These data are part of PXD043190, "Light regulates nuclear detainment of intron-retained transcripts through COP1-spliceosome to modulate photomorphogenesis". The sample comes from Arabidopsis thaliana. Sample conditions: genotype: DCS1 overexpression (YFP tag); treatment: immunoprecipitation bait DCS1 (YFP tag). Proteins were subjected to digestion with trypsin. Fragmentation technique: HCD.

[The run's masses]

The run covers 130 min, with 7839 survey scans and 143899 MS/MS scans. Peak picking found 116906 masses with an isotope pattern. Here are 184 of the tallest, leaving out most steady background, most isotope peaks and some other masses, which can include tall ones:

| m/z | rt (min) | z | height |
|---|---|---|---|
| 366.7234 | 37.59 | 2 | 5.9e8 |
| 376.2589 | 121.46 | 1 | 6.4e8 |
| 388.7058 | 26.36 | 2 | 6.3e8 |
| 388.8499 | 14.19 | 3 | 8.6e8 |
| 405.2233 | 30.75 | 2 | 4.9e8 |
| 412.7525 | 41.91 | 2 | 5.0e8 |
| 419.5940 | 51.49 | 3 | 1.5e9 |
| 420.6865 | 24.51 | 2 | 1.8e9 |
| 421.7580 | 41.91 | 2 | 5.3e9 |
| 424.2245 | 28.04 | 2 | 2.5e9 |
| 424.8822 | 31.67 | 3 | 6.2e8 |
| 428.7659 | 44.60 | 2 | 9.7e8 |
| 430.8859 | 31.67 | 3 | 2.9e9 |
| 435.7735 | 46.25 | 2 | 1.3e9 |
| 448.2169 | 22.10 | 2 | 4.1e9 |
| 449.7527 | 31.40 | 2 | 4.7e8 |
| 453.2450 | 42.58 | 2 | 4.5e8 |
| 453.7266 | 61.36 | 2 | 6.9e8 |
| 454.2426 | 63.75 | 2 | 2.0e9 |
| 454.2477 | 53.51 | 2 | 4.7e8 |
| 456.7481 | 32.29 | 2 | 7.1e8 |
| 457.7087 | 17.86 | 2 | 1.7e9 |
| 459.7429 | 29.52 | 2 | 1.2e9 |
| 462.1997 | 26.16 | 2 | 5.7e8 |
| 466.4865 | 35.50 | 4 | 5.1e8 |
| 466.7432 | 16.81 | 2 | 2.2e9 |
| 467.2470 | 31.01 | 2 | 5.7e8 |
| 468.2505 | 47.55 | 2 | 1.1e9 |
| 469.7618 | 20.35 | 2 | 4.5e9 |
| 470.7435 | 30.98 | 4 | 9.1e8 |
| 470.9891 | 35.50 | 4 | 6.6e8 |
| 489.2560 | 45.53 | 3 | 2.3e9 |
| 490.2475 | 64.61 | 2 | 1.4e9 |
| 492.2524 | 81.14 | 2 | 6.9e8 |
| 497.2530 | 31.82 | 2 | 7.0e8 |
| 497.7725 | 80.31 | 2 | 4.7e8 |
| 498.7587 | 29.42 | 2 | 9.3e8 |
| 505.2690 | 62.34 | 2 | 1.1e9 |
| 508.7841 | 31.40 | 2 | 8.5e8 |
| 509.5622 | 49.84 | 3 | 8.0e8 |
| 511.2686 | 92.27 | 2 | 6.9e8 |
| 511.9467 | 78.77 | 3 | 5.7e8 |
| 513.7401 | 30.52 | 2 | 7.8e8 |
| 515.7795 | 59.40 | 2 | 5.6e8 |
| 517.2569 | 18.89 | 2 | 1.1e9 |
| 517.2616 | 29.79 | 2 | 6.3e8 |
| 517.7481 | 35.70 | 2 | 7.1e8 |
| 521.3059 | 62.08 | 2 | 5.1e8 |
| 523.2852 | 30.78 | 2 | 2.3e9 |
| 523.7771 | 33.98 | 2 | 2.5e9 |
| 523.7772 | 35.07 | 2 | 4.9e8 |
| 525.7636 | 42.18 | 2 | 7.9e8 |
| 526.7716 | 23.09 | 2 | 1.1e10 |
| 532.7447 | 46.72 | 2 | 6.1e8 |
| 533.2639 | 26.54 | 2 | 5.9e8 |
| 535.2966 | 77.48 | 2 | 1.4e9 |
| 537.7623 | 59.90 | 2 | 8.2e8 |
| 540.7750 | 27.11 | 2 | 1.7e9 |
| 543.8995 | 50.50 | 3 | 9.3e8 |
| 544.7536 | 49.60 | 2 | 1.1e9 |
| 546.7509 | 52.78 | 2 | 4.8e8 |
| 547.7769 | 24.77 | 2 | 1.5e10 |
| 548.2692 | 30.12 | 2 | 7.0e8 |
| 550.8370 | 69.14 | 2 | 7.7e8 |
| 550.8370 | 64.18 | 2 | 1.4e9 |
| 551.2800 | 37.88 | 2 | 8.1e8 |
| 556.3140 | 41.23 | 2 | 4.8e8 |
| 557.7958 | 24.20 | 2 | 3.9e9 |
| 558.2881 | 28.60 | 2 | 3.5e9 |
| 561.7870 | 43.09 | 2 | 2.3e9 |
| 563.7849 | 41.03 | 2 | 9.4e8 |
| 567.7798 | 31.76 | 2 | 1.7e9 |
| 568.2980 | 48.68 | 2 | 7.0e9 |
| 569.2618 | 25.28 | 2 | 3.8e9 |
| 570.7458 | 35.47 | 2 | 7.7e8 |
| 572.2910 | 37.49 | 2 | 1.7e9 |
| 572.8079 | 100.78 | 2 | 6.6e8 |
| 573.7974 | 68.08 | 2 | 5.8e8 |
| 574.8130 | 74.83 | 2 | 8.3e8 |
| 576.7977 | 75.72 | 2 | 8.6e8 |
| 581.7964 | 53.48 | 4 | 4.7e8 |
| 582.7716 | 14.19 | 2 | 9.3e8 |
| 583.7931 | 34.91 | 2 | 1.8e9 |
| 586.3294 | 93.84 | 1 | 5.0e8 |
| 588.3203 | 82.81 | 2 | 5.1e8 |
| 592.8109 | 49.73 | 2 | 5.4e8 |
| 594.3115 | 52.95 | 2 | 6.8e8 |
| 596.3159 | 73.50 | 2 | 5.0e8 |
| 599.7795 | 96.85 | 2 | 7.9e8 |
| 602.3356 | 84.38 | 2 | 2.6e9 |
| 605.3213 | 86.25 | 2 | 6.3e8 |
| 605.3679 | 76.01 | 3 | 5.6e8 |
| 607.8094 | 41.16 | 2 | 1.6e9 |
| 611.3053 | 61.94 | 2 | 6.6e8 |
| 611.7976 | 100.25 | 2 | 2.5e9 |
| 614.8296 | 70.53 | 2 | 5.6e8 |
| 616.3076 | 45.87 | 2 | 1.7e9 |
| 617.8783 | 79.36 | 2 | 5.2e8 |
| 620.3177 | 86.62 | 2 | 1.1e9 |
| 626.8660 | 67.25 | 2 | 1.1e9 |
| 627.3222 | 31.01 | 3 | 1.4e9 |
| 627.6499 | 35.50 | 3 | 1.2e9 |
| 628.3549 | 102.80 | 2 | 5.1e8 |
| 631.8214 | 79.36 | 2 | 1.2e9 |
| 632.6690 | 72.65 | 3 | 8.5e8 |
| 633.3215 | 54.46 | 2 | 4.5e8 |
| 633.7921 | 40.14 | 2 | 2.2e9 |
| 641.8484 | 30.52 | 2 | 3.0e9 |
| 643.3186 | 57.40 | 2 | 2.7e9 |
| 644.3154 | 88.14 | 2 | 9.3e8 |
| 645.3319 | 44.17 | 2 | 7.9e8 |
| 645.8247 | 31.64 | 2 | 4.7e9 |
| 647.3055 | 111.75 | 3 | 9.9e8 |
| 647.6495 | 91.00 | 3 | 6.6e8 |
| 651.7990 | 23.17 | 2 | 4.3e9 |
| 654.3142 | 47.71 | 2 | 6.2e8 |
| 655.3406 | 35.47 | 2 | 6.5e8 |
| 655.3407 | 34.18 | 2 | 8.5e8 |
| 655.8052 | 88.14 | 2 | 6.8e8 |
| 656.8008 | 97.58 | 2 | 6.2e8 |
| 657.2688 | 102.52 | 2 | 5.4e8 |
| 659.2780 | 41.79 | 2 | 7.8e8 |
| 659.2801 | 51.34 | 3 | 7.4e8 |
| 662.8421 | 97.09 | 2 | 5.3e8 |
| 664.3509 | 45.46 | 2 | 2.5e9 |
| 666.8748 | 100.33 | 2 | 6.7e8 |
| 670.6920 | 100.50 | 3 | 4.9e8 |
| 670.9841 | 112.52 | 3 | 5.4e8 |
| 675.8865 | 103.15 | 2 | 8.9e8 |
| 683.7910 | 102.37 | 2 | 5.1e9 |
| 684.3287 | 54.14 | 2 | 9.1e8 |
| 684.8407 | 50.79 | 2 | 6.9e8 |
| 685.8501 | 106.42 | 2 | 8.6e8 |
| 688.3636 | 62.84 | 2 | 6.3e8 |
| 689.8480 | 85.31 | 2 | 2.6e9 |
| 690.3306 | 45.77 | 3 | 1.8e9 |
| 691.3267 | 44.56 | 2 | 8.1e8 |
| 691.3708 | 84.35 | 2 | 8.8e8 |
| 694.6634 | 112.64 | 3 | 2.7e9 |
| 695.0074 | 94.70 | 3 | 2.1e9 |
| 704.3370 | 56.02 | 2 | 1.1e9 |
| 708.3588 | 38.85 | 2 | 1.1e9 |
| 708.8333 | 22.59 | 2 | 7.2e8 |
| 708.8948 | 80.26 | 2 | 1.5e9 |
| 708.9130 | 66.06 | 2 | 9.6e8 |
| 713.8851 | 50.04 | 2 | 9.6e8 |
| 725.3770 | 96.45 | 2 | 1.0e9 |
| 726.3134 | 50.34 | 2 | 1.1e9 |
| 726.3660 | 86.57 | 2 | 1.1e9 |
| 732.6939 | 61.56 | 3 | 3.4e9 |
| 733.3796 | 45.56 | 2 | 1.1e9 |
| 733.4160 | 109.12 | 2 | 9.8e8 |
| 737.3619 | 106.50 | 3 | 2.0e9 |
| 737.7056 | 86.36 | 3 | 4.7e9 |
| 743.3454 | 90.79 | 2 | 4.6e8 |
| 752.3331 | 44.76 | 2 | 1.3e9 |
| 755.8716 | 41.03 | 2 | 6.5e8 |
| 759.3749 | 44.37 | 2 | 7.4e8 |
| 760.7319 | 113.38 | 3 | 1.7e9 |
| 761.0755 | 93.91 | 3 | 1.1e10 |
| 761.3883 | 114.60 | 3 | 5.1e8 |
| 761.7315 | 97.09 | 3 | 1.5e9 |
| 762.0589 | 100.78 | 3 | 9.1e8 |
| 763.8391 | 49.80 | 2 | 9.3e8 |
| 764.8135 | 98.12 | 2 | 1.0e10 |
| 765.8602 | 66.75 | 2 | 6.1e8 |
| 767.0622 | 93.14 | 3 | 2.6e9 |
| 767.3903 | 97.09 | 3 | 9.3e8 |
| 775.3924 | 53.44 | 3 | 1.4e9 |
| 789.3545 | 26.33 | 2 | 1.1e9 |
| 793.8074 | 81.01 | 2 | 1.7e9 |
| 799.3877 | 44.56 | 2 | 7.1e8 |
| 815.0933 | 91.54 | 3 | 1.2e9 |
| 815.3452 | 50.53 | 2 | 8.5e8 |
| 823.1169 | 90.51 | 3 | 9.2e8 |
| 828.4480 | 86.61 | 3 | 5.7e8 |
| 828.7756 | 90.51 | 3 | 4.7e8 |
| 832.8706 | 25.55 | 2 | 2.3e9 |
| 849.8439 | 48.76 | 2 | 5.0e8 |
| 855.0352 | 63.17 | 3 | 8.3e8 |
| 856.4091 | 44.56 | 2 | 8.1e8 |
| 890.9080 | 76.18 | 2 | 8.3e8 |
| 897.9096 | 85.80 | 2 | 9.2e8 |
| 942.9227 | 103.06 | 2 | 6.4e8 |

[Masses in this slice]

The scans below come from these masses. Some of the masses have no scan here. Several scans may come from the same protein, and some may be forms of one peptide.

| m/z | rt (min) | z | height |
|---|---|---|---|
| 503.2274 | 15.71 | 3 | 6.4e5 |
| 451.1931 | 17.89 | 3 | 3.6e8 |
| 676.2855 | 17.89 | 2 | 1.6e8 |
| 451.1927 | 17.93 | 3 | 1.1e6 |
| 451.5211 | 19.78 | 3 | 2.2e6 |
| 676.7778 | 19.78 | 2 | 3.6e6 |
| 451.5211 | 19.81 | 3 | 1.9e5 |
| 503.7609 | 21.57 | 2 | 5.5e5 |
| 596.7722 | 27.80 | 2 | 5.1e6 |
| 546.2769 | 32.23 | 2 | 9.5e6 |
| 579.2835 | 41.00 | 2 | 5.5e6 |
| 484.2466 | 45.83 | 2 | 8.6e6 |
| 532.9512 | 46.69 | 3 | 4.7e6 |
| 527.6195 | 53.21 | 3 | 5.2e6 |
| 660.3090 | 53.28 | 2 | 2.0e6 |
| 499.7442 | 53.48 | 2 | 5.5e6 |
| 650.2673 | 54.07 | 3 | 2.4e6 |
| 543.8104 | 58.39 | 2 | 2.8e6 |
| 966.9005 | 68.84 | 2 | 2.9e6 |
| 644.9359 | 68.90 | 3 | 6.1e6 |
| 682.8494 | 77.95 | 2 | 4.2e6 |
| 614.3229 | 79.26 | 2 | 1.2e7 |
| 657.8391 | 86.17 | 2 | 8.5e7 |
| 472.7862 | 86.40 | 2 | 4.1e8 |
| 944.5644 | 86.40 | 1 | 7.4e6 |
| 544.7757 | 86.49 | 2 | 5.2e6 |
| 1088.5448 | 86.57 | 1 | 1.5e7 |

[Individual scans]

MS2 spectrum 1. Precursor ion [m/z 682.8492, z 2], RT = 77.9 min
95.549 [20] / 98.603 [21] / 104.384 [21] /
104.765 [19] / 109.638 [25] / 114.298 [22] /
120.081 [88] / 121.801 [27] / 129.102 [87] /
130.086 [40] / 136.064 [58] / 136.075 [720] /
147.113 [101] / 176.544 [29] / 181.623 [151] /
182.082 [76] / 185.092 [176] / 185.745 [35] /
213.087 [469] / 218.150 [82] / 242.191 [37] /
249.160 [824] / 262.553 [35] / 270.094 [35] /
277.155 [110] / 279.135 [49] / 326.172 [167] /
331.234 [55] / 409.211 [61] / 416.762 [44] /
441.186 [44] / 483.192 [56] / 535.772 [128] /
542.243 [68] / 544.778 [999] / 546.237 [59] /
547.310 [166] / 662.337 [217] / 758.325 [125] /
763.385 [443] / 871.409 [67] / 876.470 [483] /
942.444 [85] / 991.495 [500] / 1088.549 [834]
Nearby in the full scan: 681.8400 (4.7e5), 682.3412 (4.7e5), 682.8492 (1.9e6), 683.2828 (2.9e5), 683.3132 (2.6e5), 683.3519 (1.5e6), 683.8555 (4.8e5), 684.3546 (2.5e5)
Assigned peaks: 129.10 [y1-H2O], 130.09 [y1-NH3], 136.08 [immonium Y], 147.11 [y1], 185.09 [internal PD-CO], 213.09 [internal PD], 218.15 [y2], 249.16 [a2], 277.16 [b2], 326.17 [internal LPD], 331.23 [y3], 535.77 [y10-H2O++], 542.24 [internal PDLTD], 544.78 [y10++], 547.31 [y5], 662.34 [y6], 763.39 [y7], 876.47 [y8], 991.50 [y9], 1088.55 [y10]
Ranking:
1) YLPDLTDSELAK (prob. 99%)

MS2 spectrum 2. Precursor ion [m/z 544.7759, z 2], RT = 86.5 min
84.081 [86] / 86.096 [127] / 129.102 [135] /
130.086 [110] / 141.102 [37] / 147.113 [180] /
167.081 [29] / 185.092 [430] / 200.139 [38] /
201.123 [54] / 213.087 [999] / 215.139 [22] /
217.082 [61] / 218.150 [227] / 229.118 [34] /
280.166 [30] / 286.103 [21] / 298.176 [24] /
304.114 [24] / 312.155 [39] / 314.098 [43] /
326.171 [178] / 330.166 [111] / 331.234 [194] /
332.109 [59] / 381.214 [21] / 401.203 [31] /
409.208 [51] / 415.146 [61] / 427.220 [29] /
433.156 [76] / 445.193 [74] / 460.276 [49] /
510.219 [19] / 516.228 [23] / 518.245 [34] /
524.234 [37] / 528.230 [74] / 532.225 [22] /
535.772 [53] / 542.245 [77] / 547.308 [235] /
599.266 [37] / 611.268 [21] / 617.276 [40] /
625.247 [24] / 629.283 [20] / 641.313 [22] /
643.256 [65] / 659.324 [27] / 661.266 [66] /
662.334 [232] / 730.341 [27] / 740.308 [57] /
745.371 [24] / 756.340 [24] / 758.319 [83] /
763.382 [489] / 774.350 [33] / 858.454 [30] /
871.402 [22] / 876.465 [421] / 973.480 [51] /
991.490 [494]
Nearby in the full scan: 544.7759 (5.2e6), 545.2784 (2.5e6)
Compared with scan 1, the neutral mass is about 276.15 Da lighter. Recurring here: that scan's y1, y2, y3, y5, y6, y7, y8 and y9.
Assigned peaks: 84.08 [immonium K-NH3], 86.10 [immonium L/I], 129.10 [y1-H2O], 130.09 [y1-NH3], 147.11 [y1], 185.09 [a2], 200.14 [y2-H2O], 201.12 [y2-NH3], 213.09 [b2], 215.14 [internal LT], 217.08 [internal TD], 218.15 [y2], 229.12 [internal DL], 286.10 [internal TDS-H2O], 298.18 [a3], 304.11 [internal TDS], 312.16 [internal DLT-H2O], 314.10 [internal DSE-H2O], 326.17 [b3], 330.17 [internal DLT], 331.23 [y3], 332.11 [internal DSE], 401.20 [internal SELA], 409.21 [b4-H2O], 427.22 [b4], 433.16 [internal TDSE], 445.19 [internal DLTD], 460.28 [y4], 524.23 [b5-H2O], 535.77 [parent-H2O++], 542.25 [b5], 547.31 [y5], 611.27 [b6-H2O], 629.28 [b6], 662.33 [y6], 740.31 [b7-H2O], 745.37 [y7-H2O], 758.32 [b7], 763.38 [y7], 858.45 [y8-H2O], 871.40 [b8], 876.47 [y8], 973.48 [y9-H2O], 991.49 [y9]
Ranking:
1) PDLTDSELAK (prob. 99%)

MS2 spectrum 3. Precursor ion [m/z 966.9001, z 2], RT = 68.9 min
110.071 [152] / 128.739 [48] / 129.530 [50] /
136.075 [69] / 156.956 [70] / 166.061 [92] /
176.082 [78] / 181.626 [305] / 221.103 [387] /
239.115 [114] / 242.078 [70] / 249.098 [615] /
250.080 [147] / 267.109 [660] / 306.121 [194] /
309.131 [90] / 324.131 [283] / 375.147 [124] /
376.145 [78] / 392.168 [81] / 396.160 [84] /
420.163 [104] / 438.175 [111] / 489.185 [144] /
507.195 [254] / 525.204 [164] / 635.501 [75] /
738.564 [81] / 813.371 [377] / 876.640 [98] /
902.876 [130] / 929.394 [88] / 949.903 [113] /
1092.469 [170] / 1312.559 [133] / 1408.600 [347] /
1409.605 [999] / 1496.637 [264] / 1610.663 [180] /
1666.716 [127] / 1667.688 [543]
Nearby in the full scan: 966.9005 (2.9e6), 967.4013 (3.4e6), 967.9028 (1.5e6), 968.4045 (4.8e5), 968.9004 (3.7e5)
Assigned peaks: 110.07 [immonium H], 136.08 [immonium Y], 239.12 [a2], 249.10 [b2-H2O], 267.11 [b2], 306.12 [b3-H2O], 309.13 [internal HGN], 324.13 [b3], 420.16 [b4-H2O], 438.18 [b4], 507.20 [b5-H2O], 525.20 [b5], 813.37 [y6], 1408.60 [y11], 1496.64 [b13], 1666.72 [y14]
Ranking:
1) EHGNSPGYYDGRYWTM (prob. 90%)

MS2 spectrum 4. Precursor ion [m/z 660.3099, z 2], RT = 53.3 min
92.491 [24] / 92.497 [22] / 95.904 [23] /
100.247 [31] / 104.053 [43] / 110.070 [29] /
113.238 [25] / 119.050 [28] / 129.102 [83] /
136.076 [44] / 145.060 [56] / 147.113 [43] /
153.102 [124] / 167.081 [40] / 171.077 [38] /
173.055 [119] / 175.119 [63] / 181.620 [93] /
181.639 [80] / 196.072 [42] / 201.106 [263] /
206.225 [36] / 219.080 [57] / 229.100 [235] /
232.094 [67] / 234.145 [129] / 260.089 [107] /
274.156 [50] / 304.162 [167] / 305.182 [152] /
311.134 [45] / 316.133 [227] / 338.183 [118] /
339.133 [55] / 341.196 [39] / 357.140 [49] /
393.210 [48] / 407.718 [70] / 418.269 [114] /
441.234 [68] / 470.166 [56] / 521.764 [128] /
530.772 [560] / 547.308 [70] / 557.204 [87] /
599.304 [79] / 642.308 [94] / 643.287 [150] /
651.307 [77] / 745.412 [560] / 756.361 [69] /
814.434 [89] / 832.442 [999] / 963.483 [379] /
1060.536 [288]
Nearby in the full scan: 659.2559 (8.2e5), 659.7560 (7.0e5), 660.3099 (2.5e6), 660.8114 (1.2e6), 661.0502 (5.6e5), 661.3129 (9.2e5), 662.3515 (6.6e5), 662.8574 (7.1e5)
Assigned peaks: 104.05 [immonium M], 129.10 [y1-H2O], 145.06 [a2], 147.11 [y1], 173.06 [b2], 201.11 [internal PM-CO], 219.08 [internal MS], 229.10 [internal PM], 232.09 [a3], 234.15 [y2], 260.09 [b3], 305.18 [y3], 316.13 [internal SPM], 339.13 [b4-H2O], 357.14 [b4], 407.72 [y8-H2O++], 418.27 [y4], 441.23 [internal PTEI], 470.17 [b5-H2O], 521.76 [y10-H2O++], 530.77 [y10++], 547.31 [y5], 557.20 [b6-H2O], 599.30 [internal PTEIAS], 651.31 [parent-H2O++], 745.41 [y7], 814.43 [y8-H2O], 832.44 [y8], 963.48 [y9], 1060.54 [y10]
Ranking:
1) N(+0.98)GSPMSPTEIASK (prob. 99%)

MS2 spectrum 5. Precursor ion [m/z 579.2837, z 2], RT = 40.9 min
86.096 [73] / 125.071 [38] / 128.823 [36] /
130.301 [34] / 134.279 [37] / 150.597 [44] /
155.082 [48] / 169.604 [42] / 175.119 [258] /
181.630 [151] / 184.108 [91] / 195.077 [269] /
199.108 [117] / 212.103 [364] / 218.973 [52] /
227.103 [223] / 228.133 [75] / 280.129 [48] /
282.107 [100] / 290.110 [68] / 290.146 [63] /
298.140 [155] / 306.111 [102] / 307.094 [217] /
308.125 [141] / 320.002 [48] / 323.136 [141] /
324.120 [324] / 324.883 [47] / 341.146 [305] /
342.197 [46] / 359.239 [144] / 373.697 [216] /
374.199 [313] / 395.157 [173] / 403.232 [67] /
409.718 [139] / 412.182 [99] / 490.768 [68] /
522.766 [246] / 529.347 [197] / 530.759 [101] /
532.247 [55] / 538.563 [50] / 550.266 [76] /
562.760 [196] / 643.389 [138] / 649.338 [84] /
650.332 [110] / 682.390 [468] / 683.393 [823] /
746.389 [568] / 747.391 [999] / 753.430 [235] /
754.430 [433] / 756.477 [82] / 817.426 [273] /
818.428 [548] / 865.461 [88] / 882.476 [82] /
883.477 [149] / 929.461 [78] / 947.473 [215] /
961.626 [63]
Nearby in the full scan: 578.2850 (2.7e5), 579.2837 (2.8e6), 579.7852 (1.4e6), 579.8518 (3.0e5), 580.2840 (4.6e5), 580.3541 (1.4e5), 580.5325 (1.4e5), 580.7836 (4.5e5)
Assigned peaks: 86.10 [immonium L/I], 175.12 [y1], 184.11 [a2], 195.08 [b2-NH3], 212.10 [b2], 280.13 [internal PEA-H2O], 290.15 [y2], 298.14 [internal PEA], 323.14 [b3-H2O], 324.12 [b3-NH3], 341.15 [b3], 373.70 [y6++], 395.16 [b4-NH3], 403.23 [y3], 412.18 [b4], 550.27 [y4], 649.34 [y5], 682.39 [y6-CH4SO], 746.39 [y6], 753.43 [y7-CH4SO], 817.43 [y7]
Ranking:
1) NPEAPVM(+15.99)LDR (prob. 99%)

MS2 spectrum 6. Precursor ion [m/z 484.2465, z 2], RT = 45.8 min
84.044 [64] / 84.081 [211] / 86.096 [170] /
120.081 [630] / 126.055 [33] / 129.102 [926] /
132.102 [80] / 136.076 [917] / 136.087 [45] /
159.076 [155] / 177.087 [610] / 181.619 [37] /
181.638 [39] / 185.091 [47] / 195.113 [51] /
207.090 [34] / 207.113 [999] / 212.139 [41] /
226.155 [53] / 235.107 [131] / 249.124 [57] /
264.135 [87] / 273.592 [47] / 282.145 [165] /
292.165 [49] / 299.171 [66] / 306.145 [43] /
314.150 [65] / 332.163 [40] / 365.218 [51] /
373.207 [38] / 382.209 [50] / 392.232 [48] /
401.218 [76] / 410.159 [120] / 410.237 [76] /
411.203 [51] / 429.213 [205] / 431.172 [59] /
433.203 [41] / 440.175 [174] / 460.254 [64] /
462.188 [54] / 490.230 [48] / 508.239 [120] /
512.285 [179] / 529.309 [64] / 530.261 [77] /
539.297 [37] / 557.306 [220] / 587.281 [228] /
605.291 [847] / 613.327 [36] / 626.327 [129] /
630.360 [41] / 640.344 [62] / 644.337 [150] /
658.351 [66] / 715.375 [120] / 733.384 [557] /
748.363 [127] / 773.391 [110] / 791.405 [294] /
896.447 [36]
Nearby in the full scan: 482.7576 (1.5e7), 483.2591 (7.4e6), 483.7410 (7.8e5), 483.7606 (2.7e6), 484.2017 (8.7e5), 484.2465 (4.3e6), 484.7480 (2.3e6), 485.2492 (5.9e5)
Assigned peaks: 84.08 [immonium K-NH3], 120.08 [immonium F], 136.08 [immonium Y], 159.08 [y2-H2O], 177.09 [y2], 185.09 [internal PS], 195.11 [internal PP], 207.11 [a2], 226.16 [internal KP], 235.11 [b2], 249.12 [internal FT], 264.14 [internal PPS-H2O], 282.15 [internal PPS], 292.17 [internal YK], 306.15 [y3-H2O], 410.24 [internal KPPS], 429.21 [internal PPSF], 433.20 [internal PSFT], 460.25 [b4], 490.23 [y5-H2O], 508.24 [y5], 529.31 [a5], 530.26 [internal PPSFT], 539.30 [b5-H2O], 557.31 [b5], 587.28 [y6-H2O], 605.29 [y6], 626.33 [b6-H2O], 644.34 [b6], 715.38 [y7-H2O], 733.38 [y7], 773.39 [b7-H2O], 791.41 [b7], 896.45 [y8]
Ranking:
1) AYKPPSFTG (prob. 99%)

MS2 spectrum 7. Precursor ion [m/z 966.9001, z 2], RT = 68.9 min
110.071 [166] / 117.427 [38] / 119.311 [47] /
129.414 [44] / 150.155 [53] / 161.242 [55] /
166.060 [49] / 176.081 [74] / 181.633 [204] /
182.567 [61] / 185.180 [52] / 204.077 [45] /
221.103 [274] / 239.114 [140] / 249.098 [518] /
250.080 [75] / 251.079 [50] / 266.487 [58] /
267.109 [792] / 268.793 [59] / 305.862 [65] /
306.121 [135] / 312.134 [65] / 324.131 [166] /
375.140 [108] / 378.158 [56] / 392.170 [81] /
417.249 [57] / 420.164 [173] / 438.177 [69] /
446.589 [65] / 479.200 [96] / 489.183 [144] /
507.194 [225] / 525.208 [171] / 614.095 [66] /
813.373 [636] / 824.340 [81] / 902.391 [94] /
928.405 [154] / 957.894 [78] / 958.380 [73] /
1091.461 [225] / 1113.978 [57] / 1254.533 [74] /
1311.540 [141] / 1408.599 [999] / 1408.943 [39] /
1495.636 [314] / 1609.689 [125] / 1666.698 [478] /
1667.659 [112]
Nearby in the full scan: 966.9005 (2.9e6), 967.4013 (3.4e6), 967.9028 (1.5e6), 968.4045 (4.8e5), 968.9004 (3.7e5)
The same precursor as scan 3 and at about the same time. The peaks in common include scan 3's b2, b3, b4, b5, y6, y11 and y14.
Assigned peaks: 110.07 [immonium H], 239.11 [a2], 249.10 [b2-H2O], 267.11 [b2], 306.12 [b3-H2O], 324.13 [b3], 420.16 [b4-H2O], 438.18 [b4], 507.19 [b5-H2O], 525.21 [b5], 813.37 [y6], 824.34 [b8-H2O], 902.39 [y15++], 928.41 [y7], 957.89 [parent-H2O++], 958.38 [parent-NH3++], 1091.46 [y8], 1254.53 [y9], 1311.54 [y10], 1408.60 [y11], 1495.64 [y12], 1609.69 [y13], 1666.70 [y14]
Ranking:
1) EHGNSPGYYDGRYWTM (prob. 99%)

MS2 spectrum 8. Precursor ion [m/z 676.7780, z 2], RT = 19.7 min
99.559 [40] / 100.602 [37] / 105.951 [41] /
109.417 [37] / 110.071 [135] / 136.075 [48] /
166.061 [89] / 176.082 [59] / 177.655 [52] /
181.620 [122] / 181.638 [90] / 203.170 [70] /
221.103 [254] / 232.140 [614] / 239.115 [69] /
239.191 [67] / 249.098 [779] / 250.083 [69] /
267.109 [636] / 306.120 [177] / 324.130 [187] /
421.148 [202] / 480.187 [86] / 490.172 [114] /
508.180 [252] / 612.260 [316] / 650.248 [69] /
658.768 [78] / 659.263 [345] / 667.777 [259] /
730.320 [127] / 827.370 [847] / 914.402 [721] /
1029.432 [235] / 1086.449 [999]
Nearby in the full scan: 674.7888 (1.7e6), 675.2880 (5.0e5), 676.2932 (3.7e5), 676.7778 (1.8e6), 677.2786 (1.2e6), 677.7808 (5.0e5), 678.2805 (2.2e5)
Against scan 3, this peptide measures about 580.24 Da lighter. The peaks in common include scan 3's b2 and b3. Shifted by that mass: that scan's y14 to 1086.45 (y10 here).
Assigned peaks: 110.07 [immonium H], 136.08 [immonium Y], 232.14 [y2], 239.12 [a2], 249.10 [b2-H2O], 267.11 [b2], 306.12 [b3-H2O], 324.13 [b3], 421.15 [b4-H2O], 508.18 [b5-H2O], 612.26 [y11++], 667.78 [parent-H2O++], 730.32 [y6], 827.37 [y7], 914.40 [y8], 1029.43 [y9], 1086.45 [y10]
Ranking:
1) EHGN(+0.98)SPGYYDGR (prob. 99%)

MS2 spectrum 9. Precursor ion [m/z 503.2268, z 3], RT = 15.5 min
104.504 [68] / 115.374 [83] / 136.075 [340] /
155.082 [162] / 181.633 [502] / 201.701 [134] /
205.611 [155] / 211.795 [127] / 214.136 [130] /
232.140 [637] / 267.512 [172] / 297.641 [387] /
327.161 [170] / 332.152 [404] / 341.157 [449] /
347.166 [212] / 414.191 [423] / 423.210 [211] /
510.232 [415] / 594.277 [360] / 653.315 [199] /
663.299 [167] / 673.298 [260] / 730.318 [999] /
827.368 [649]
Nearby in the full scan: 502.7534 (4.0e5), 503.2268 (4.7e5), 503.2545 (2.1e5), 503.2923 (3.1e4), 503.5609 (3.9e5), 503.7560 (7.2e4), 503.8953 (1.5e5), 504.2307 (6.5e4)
Against scan 8, this peptide measures about 155.12 Da heavier. Shared peaks include scan 8's y2, y6 and y7.
Assigned peaks: 136.08 [immonium Y], 155.08 [internal PG], 232.14 [y2], 297.64 [b5++], 332.15 [b6-H2O++], 341.16 [b6++], 347.17 [y3], 414.19 [y7++], 423.21 [b3], 510.23 [y4], 594.28 [b5], 663.30 [b6-H2O], 673.30 [y5], 730.32 [y6], 827.37 [y7]
Ranking:
1) REHGNSPGYYDGR (prob. 99%)

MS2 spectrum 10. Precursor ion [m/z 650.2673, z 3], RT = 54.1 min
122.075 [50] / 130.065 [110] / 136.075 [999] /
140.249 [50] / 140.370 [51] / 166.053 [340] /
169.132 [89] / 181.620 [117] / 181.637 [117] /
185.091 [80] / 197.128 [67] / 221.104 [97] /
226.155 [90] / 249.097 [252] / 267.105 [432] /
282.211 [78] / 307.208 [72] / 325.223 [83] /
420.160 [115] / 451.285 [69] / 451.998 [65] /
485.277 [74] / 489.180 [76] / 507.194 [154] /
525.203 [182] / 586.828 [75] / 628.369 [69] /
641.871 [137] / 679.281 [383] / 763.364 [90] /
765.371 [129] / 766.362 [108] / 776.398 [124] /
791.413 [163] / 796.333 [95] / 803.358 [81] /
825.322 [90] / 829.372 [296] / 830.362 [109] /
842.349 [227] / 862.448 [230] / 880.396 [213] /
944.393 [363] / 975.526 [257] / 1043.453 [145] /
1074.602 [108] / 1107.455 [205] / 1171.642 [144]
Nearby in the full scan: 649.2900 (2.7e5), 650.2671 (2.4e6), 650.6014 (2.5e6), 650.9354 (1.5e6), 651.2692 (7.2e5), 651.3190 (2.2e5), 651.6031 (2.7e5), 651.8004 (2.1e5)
Against scan 3, the neutral mass is about 15.99 Da heavier. The peaks in common include scan 3's b2 and b5. Shifted by that mass: scan 3's y6 to 829.37.
Assigned peaks: 136.08 [immonium Y], 166.05 [y1], 185.09 [internal SP], 249.10 [b2-H2O], 267.11 [b2], 420.16 [b4-H2O], 507.19 [b5-H2O], 525.20 [b5], 679.28 [b7], 765.37 [y6-CH4SO], 825.32 [b8-NH3], 829.37 [y6], 842.35 [b8], 880.40 [y7-CH4SO], 944.39 [y7], 1043.45 [y8-CH4SO], 1107.46 [y8]
Ranking:
1) EHGNSPGYYDGRYWTM(+15.99) (prob. 90%)

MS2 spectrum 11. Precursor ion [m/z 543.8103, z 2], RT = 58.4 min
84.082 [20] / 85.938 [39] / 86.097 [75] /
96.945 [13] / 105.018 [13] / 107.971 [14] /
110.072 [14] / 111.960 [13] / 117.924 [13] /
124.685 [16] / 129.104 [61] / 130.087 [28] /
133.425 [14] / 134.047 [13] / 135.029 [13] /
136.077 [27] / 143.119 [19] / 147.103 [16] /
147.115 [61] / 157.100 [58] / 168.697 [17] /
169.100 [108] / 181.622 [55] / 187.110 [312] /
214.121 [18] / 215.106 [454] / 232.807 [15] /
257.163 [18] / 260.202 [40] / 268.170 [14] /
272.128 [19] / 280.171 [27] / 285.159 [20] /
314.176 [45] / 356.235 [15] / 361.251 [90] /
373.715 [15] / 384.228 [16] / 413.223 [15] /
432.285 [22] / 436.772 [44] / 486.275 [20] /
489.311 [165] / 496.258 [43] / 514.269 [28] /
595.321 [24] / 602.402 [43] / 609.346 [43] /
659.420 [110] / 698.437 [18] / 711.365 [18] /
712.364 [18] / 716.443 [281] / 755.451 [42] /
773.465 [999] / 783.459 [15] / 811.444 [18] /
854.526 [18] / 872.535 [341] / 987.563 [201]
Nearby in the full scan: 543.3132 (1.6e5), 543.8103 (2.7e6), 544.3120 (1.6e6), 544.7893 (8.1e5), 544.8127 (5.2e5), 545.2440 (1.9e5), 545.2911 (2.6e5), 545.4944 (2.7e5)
Assigned peaks: 84.08 [immonium K-NH3], 86.10 [immonium L/I], 129.10 [y1-H2O], 130.09 [y1-NH3], 147.12 [y1], 157.10 [internal VG], 187.11 [a2], 214.12 [internal VGG], 215.11 [b2], 260.20 [y2], 272.13 [internal DVG], 285.16 [internal GGGI], 314.18 [b3], 361.25 [y3], 432.29 [y4], 436.77 [y10++], 489.31 [y5], 602.40 [y6], 659.42 [y7], 698.44 [y8-H2O], 716.44 [y8], 755.45 [y9-H2O], 773.47 [y9], 854.53 [y10-H2O], 872.54 [y10], 987.56 [y11]
Ranking:
1) VDVGGGIGATLK (prob. 99%)

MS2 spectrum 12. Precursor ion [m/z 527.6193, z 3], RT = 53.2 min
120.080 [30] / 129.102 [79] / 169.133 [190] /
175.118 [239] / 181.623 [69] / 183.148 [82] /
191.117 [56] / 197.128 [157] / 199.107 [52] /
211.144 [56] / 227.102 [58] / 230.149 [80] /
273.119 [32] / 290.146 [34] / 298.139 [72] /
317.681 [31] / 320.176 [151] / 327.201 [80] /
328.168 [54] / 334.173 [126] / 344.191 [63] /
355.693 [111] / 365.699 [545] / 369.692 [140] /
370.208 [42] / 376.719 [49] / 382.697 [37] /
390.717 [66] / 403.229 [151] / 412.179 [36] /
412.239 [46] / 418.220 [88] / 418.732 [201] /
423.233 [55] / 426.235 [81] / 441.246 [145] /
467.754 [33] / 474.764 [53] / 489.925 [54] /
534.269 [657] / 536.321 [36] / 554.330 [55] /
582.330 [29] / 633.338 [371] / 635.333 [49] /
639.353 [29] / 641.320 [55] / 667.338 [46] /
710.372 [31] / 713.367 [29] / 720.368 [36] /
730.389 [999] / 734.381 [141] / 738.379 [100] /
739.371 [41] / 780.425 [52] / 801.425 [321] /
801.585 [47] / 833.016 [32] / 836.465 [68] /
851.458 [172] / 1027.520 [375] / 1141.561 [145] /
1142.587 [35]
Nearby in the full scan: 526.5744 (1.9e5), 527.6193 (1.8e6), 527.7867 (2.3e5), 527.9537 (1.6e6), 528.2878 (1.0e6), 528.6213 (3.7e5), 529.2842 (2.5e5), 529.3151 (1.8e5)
Against scan 5, the neutral mass is about 423.28 Da heavier. The peaks in common include scan 5's y1, y2 and y3.
Assigned peaks: 169.13 [internal PV-CO], 175.12 [y1], 183.15 [a2], 197.13 [internal PV], 199.11 [internal PT], 211.14 [b2], 227.10 [internal PE], 230.15 [internal TK], 273.12 [y2-NH3], 290.15 [y2], 298.14 [internal PEA], 317.68 [b6-NH3++], 327.20 [internal PTK], 328.17 [internal PVM], 344.19 [internal TKN], 365.70 [y6++], 390.72 [b7++], 403.23 [y3], 412.18 [internal NPEA], 426.24 [b8++], 441.25 [internal PTKN], 474.76 [b9++], 489.93 [y13+++], 534.27 [y4], 536.32 [b5-H2O], 554.33 [b5], 633.34 [y5], 635.33 [y11++], 667.34 [internal PTKNPE], 713.37 [y6-NH3], 730.39 [y6], 734.38 [y13++], 780.43 [b7], 801.43 [y7], 851.46 [b8], 1027.52 [y9], 1141.56 [y10]
Ranking:
1) LPTKNPEAPVMLDR (prob. 99%)

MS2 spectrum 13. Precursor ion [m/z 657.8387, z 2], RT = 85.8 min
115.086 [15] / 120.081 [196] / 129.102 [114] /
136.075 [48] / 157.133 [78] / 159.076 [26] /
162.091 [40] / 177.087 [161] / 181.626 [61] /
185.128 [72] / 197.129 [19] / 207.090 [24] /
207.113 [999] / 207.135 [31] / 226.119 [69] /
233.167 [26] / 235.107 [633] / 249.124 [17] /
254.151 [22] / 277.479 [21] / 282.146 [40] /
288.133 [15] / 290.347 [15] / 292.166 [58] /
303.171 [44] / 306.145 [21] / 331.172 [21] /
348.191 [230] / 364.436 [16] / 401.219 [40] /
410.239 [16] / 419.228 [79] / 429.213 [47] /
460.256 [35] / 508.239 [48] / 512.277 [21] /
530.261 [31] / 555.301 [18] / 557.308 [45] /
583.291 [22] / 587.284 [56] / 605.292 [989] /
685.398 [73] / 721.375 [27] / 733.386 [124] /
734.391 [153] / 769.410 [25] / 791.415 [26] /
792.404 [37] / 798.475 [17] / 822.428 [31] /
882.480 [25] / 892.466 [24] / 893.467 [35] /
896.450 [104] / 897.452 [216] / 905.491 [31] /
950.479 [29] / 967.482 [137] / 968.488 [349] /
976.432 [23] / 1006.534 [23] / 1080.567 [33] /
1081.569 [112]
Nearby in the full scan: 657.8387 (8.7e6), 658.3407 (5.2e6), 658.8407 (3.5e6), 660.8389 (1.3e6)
Relative to scan 6, the neutral mass is about 347.18 Da heavier. Recurring here: that scan's y2, y5, y6, y7 and y8.
Assigned peaks: 120.08 [immonium F], 136.08 [immonium Y], 157.13 [internal IA-CO], 159.08 [y2-H2O], 177.09 [y2], 185.13 [internal IA], 207.11 [a2], 235.11 [b2], 249.12 [internal FT], 282.15 [internal PPS], 292.17 [internal YK], 306.15 [y3-H2O], 348.19 [b3], 401.22 [b4-H2O], 410.24 [internal KPPS], 419.23 [b4], 429.21 [internal PPSF], 460.26 [internal AYKP], 508.24 [y5], 530.26 [internal PPSFT], 587.28 [y6-H2O], 605.29 [y6], 733.39 [y7], 896.45 [y8], 967.48 [y9], 1080.57 [y10]
Ranking:
1) SFIAYKPPSFTG (prob. 99%)

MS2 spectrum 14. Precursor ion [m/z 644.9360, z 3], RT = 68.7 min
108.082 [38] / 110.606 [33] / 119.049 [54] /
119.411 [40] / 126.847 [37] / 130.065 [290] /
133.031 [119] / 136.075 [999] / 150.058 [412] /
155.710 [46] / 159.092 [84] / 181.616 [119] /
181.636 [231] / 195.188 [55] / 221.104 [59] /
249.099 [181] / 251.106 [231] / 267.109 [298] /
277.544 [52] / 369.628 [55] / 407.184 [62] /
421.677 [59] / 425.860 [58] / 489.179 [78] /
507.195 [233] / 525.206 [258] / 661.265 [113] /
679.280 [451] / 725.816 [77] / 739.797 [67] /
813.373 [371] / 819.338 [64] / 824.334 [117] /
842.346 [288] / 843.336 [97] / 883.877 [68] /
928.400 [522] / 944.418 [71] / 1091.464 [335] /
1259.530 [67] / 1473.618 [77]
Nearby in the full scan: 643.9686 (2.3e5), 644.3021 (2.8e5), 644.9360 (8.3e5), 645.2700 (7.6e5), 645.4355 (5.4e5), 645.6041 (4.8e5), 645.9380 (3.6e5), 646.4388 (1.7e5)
Same neutral mass as scan 3, at another charge and at about the same time. Shared peaks include scan 3's b2, b5 and y6.
Assigned peaks: 136.08 [immonium Y], 150.06 [y1], 159.09 [immonium W], 249.10 [b2-H2O], 251.11 [y2], 267.11 [b2], 421.68 [b8++], 507.20 [b5-H2O], 525.21 [b5], 661.27 [b7-H2O], 679.28 [b7], 813.37 [y6], 824.33 [b8-H2O], 842.35 [b8], 928.40 [y7], 1091.46 [y8]
Ranking:
1) EHGNSPGYYDGRYWTM (prob. 99%)

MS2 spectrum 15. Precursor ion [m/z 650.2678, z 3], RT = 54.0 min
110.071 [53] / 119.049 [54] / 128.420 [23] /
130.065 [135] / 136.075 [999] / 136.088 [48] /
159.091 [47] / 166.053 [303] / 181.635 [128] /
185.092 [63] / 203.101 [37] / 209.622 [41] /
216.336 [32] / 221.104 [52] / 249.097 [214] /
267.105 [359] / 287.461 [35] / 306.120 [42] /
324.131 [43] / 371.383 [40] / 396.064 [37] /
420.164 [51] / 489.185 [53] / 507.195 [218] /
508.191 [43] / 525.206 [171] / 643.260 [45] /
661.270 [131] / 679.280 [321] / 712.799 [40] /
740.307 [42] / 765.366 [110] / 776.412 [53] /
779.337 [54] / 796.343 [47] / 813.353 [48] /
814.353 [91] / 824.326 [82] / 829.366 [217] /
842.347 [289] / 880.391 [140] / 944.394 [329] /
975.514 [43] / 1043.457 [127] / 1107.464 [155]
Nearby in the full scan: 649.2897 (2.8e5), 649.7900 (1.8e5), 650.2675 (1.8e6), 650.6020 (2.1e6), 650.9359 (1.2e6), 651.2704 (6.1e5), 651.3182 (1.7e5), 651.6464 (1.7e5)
Same precursor as scan 10 and at about the same time. Shared peaks include that scan's b2, b5, b7, b8, y1, y6, y7 and y8.
Assigned peaks: 110.07 [immonium H], 136.08 [immonium Y], 159.09 [immonium W], 166.05 [y1], 185.09 [internal SP], 203.10 [y2-CH4SO], 249.10 [b2-H2O], 267.11 [b2], 306.12 [b3-H2O], 324.13 [b3], 420.16 [b4-H2O], 507.20 [b5-H2O], 525.21 [b5], 661.27 [b7-H2O], 679.28 [b7], 712.80 [y11++], 740.31 [b13-NH3++], 765.37 [y6-CH4SO], 813.35 [y13++], 814.35 [a8], 824.33 [b8-H2O], 829.37 [y6], 842.35 [b8], 880.39 [y7-CH4SO], 944.39 [y7], 1043.46 [y8-CH4SO], 1107.46 [y8]
Ranking:
1) EHGNSPGYYDGRYWTM(+15.99) (prob. 99%)

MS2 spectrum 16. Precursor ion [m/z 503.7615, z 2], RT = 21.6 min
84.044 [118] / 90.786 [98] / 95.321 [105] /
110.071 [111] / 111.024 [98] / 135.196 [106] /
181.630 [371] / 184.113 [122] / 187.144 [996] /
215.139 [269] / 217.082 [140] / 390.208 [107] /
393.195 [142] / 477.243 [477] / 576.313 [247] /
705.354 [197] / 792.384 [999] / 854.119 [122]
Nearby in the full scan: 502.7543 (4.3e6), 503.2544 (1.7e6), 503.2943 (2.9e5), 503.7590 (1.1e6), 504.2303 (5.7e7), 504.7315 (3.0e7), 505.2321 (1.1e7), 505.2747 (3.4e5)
Assigned peaks: 84.04 [immonium E-H2O], 187.14 [a2], 215.14 [b2], 217.08 [internal SE], 390.21 [y4], 477.24 [y5], 576.31 [y6], 705.35 [y7], 792.38 [y8]
Ranking:
1) TLSEVSGTGR (prob. 99%)

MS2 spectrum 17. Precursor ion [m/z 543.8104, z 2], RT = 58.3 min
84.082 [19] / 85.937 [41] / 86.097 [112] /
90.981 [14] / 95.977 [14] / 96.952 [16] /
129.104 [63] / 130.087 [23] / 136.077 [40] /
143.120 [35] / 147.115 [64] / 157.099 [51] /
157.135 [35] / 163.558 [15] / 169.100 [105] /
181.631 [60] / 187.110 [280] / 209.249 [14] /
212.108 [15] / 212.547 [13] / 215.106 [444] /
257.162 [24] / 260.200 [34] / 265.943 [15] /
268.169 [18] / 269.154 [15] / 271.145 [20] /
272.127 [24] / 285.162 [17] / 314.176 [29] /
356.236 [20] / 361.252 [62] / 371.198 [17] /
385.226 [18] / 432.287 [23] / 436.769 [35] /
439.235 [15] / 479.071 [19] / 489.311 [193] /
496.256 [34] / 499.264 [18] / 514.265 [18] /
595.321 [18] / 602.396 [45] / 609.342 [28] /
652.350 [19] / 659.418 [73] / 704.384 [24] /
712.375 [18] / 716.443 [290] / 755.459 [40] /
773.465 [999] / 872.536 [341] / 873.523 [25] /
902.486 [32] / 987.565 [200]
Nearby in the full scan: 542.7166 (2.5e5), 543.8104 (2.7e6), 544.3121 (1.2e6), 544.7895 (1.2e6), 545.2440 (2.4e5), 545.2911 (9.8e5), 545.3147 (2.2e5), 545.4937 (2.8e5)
Same precursor as scan 11 and at about the same time. The peaks in common include that scan's y5, y6, y7, y8, y9, y10, y10++ and y11.
Assigned peaks: 84.08 [immonium K-NH3], 86.10 [immonium L/I], 129.10 [y1-H2O], 130.09 [y1-NH3], 147.12 [y1], 157.10 [internal VG], 187.11 [a2], 215.11 [b2], 260.20 [y2], 271.15 [internal VGGG], 272.13 [internal DVG], 285.16 [internal GGGI], 314.18 [b3], 361.25 [y3], 371.20 [b4], 432.29 [y4], 436.77 [y10++], 489.31 [y5], 602.40 [y6], 659.42 [y7], 716.44 [y8], 755.46 [y9-H2O], 773.47 [y9], 872.54 [y10], 987.57 [y11]
Ranking:
1) VDVGGGIGATLK (prob. 99%)

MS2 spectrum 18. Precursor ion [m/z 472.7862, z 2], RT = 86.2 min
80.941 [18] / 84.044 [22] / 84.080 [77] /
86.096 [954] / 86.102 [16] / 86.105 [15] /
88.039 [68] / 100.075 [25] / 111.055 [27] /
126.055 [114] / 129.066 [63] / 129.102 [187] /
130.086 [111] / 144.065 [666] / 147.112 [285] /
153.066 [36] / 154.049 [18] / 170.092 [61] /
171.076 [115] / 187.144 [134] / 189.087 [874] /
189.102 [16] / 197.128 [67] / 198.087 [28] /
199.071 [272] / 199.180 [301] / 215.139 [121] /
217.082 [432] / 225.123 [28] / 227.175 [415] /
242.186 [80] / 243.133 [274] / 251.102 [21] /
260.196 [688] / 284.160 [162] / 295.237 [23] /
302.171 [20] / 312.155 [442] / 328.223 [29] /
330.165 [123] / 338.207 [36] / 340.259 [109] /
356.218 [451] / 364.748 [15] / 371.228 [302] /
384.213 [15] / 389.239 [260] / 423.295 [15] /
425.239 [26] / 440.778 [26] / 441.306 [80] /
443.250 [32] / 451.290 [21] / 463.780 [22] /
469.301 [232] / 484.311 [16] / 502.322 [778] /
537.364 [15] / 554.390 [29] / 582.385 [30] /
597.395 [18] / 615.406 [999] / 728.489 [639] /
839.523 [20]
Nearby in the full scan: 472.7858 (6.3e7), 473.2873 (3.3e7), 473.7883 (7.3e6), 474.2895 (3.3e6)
Assigned peaks: 84.04 [immonium E-H2O], 84.08 [immonium K-NH3], 86.10 [immonium L/I], 129.10 [y1-H2O], 130.09 [y1-NH3], 147.11 [y1], 189.09 [a2], 199.07 [b2-H2O], 199.18 [internal LL-CO], 215.14 [internal LE-CO], 217.08 [b2], 225.12 [internal LE-H2O], 227.18 [internal LL], 242.19 [y2-H2O], 243.13 [internal LE], 260.20 [y2], 302.17 [a3], 312.16 [b3-H2O], 330.17 [b3], 338.21 [internal LLE-H2O], 356.22 [internal LLE], 364.75 [y6++], 425.24 [b4-H2O], 443.25 [b4], 463.78 [parent-H2O++], 469.30 [internal LLEL], 484.31 [y4-H2O], 502.32 [y4], 597.40 [y5-H2O], 615.41 [y5], 728.49 [y6]
Ranking:
1) ESLLELLK (prob. 90%)
2) ESLLLELK (prob. 10%)

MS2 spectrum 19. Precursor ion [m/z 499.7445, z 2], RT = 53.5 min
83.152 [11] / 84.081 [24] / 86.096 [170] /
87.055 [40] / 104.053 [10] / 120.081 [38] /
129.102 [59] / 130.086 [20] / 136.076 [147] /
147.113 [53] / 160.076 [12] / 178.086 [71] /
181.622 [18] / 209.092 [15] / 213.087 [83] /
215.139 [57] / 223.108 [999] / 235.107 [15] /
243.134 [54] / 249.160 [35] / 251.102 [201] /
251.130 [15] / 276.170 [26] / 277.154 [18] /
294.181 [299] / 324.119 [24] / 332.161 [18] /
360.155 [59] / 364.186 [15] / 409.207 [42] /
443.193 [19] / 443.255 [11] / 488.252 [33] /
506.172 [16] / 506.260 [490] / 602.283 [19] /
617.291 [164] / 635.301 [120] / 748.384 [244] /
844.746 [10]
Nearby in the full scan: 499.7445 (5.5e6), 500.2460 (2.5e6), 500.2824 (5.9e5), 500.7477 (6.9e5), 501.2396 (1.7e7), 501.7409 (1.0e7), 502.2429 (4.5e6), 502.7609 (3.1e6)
Assigned peaks: 84.08 [immonium K-NH3], 86.10 [immonium L/I], 120.08 [immonium F], 129.10 [y1-H2O], 130.09 [y1-NH3], 136.08 [immonium Y], 147.11 [y1], 213.09 [internal PD], 215.14 [internal IE-CO], 223.11 [a2], 243.13 [internal IE], 251.10 [b2], 276.17 [y2-H2O], 277.15 [y2-NH3], 294.18 [y2], 360.16 [internal PDF], 364.19 [b3], 409.21 [y3], 488.25 [y4-H2O], 506.26 [y4], 617.29 [y5-H2O], 635.30 [y5], 748.38 [y6]
Ranking:
1) SYIEPDFK (prob. 99%)

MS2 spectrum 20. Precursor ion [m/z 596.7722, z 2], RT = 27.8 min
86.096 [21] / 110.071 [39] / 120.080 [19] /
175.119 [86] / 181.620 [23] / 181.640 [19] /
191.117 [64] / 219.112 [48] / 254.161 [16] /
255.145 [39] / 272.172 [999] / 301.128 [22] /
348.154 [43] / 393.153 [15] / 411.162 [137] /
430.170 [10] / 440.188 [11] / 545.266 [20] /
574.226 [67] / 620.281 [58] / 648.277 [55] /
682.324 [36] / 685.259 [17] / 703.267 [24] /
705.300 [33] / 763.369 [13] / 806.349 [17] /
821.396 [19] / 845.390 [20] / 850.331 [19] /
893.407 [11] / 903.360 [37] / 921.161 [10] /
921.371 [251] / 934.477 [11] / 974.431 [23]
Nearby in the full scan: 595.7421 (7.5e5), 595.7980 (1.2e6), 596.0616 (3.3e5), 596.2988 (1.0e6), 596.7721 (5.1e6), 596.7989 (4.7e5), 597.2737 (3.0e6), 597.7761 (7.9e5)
Assigned peaks: 110.07 [immonium H], 120.08 [immonium F], 175.12 [y1], 191.12 [a2], 219.11 [b2], 254.16 [y2-H2O], 255.15 [y2-NH3], 272.17 [y2], 301.13 [internal YH], 348.15 [b3], 411.16 [internal HGTD], 430.17 [internal EYH], 545.27 [y5], 620.28 [a5], 648.28 [b5], 682.32 [y6], 705.30 [b6], 806.35 [b7], 845.39 [y7], 903.36 [b8-H2O], 921.37 [b8], 974.43 [y8]
Ranking:
1) AFEYHGTDPR (prob. 99%)

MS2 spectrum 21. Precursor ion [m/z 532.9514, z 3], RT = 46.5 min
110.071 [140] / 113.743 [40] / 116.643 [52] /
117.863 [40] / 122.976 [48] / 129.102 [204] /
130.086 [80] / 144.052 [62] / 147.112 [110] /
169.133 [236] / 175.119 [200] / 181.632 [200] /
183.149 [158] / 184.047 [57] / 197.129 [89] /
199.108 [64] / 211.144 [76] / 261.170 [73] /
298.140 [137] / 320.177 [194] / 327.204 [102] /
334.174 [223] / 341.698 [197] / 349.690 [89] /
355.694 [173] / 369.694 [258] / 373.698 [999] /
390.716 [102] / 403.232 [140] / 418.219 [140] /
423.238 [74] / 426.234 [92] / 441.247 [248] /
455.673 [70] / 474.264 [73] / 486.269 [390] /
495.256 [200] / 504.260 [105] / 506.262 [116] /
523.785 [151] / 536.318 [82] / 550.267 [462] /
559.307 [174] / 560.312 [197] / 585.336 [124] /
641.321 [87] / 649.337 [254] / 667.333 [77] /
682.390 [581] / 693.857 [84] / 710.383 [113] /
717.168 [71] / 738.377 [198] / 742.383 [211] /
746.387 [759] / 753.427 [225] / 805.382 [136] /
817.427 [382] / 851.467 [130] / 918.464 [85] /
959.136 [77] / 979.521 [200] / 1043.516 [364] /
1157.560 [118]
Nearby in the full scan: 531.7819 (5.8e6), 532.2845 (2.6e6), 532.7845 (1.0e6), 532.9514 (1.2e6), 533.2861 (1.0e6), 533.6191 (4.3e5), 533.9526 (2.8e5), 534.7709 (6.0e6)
Against scan 12, this peptide measures about 16.00 Da heavier. The peaks in common include that scan's b2, b7++, b8, b8++, y1 and y3. Moved by the same mass, divided by the ion's charge: scan 12's y4 to 550.27, y5 to 649.34, y6 to 746.39, y6++ to 373.70, y7 to 817.43.
Assigned peaks: 169.13 [internal PV-CO], 175.12 [y1], 183.15 [a2], 197.13 [internal PV], 199.11 [internal PT], 211.14 [b2], 298.14 [internal PEA], 327.20 [internal PTK], 341.70 [y6-CH4SO++], 373.70 [y6++], 390.72 [b7++], 403.23 [y3], 426.23 [b8++], 441.25 [internal PTKN], 486.27 [y4-CH4SO], 495.26 [y13+++], 536.32 [b5-H2O], 550.27 [y4], 585.34 [y5-CH4SO], 649.34 [y5], 682.39 [y6-CH4SO], 693.86 [y12++], 710.38 [y13-CH4SO++], 742.38 [y13++], 746.39 [y6], 753.43 [y7-CH4SO], 817.43 [y7], 851.47 [b8], 979.52 [y9-CH4SO], 1043.52 [y9], 1157.56 [y10]
Ranking:
1) LPTKNPEAPVM(+15.99)LDR (prob. 99%)

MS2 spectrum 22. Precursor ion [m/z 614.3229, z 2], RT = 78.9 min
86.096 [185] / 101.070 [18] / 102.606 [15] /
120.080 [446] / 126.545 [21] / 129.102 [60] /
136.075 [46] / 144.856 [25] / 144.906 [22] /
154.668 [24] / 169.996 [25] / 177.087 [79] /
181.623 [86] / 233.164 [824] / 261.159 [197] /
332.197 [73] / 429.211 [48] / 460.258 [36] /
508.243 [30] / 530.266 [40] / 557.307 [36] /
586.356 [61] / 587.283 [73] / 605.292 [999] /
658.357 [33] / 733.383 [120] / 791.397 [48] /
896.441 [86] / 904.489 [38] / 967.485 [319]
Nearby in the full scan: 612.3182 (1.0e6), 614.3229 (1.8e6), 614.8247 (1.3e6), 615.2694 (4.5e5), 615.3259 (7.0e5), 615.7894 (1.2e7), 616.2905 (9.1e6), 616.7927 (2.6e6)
Relative to scan 13, the neutral mass is about 87.03 Da lighter. Shared peaks include scan 13's y2, y5, y6, y7, y8 and y9. Moved by the same mass: that scan's b3 to 261.16 (b2 here), b4 to 332.20 (b3 here).
Assigned peaks: 86.10 [immonium L/I], 120.08 [immonium F], 136.08 [immonium Y], 177.09 [y2], 233.16 [a2], 261.16 [b2], 332.20 [b3], 429.21 [internal PPSF], 460.26 [internal AYKP], 508.24 [y5], 587.28 [y6-H2O], 605.29 [y6], 733.38 [y7], 896.44 [y8], 904.49 [b8], 967.49 [y9]
Ranking:
1) FIAYKPPSFTG (prob. 99%)

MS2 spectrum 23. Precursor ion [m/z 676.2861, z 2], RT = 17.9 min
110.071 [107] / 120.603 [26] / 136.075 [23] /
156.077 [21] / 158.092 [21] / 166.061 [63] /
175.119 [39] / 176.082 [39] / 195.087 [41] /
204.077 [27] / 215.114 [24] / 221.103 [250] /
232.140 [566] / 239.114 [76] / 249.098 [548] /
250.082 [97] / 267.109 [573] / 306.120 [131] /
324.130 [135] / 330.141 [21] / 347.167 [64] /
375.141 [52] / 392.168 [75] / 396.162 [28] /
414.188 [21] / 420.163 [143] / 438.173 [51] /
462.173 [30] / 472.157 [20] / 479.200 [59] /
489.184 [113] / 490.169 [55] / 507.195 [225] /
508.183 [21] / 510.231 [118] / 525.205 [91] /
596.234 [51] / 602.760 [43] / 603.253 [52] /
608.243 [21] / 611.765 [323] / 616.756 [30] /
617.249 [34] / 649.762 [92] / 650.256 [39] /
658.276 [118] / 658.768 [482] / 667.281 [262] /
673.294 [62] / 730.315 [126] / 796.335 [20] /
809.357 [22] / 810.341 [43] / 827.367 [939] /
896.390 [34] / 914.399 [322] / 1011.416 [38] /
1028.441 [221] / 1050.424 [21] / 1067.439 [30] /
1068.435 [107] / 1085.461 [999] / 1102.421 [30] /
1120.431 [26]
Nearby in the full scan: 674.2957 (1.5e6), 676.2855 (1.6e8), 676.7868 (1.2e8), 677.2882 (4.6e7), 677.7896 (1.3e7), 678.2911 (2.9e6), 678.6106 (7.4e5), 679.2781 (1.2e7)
Relative to scan 8, this peptide measures about 0.98 Da lighter. Recurring here: scan 8's b2, b3, y2, y6, y7 and y8. Shifted by that mass, divided by the ion's charge: that scan's y9 to 1028.44, y10 to 1085.46, y11++ to 611.77.
Assigned peaks: 110.07 [immonium H], 136.08 [immonium Y], 158.09 [y1-NH3], 175.12 [y1], 195.09 [internal HG], 215.11 [y2-NH3], 232.14 [y2], 239.11 [a2], 249.10 [b2-H2O], 267.11 [b2], 306.12 [b3-H2O], 324.13 [b3], 330.14 [y3-NH3], 347.17 [y3], 396.16 [internal HGNS], 414.19 [y7++], 420.16 [b4-H2O], 438.17 [b4], 507.20 [b5-H2O], 508.18 [b5-NH3], 510.23 [y4], 525.21 [b5], 596.23 [internal PGYYD], 602.76 [y11-H2O++], 603.25 [y11-NH3++], 611.77 [y11++], 667.28 [parent-H2O++], 673.29 [y5], 730.32 [y6], 809.36 [y7-H2O], 810.34 [y7-NH3], 827.37 [y7], 896.39 [y8-H2O], 914.40 [y8], 1011.42 [y9-NH3], 1028.44 [y9], 1068.44 [y10-NH3], 1085.46 [y10], 1102.42 [b10-H2O], 1120.43 [b10]
Ranking:
1) EHGNSPGYYDGR (prob. 99%)

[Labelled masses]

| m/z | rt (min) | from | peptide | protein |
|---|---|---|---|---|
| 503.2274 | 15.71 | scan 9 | REHGNSPGYYDGR | RBCS-1A |
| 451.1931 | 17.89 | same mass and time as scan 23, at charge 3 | EHGNSPGYYDGR | RBCS-1A |
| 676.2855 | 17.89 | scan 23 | EHGNSPGYYDGR | RBCS-1A |
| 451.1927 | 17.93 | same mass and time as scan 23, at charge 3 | EHGNSPGYYDGR | RBCS-1A |
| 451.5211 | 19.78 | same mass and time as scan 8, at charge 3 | EHGN(+0.98)SPGYYDGR | RBCS-1A |
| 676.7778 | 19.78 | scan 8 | EHGN(+0.98)SPGYYDGR | RBCS-1A |
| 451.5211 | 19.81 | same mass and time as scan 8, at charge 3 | EHGN(+0.98)SPGYYDGR | RBCS-1A |
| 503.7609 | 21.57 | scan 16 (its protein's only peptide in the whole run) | TLSEVSGTGR | Large ribosomal subunit protein uL4m (A0A654EZG3) (rests on one peptide) |
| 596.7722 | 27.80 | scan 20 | AFEYHGTDPR | OMT1 |
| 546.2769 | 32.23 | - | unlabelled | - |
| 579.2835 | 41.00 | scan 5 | NPEAPVM(+15.99)LDR | OMT1 |
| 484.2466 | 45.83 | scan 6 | AYKPPSFTG | RBCS-1A |
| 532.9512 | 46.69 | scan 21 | LPTKNPEAPVM(+15.99)LDR | OMT1 |
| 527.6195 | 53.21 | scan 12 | LPTKNPEAPVMLDR | OMT1 |
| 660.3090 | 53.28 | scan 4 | N(+0.98)GSPMSPTEIASK | OMT1 |
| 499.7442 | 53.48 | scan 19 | SYIEPDFK | RHM3 |
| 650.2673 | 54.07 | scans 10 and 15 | EHGNSPGYYDGRYWTM(+15.99) | RBCS-1A |
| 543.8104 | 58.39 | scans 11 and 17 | VDVGGGIGATLK | OMT1 |
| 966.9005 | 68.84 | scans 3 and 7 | EHGNSPGYYDGRYWTM | RBCS-1A |
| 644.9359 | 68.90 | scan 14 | EHGNSPGYYDGRYWTM | RBCS-1A |
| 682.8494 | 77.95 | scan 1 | YLPDLTDSELAK | RBCS-1A |
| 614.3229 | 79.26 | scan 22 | FIAYKPPSFTG | RBCS-1A |
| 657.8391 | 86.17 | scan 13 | SFIAYKPPSFTG | RBCS-1A |
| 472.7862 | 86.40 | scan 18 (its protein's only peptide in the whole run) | ESLLELLK | Uncharacterized protein (Q0WLR6) (rests on one peptide) |
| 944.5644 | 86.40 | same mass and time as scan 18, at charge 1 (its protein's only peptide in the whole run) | ESLLELLK | Uncharacterized protein (Q0WLR6) (rests on one peptide) |
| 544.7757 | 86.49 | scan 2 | PDLTDSELAK | RBCS-1A |
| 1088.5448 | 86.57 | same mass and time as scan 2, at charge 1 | PDLTDSELAK | RBCS-1A |

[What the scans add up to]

- Scans 1, 2, 3, 6, 7, 8, 9, 10, 13, 14, 15, 22 and 23: 8 peptides of Ribulose bisphosphate carboxylase small subunit 1A, chloroplastic (RBCS-1A, P10795). These scans cover residues 72-83, 108-124 and 169-180 of its 180 residues.
- Scans 4, 5, 11, 12, 17, 20 and 21: 5 peptides of Flavone 3'-O-methyltransferase 1 (OMT1, Q9FK25). These scans cover residues 51-77, 160-169 and 203-214 of its 363 residues.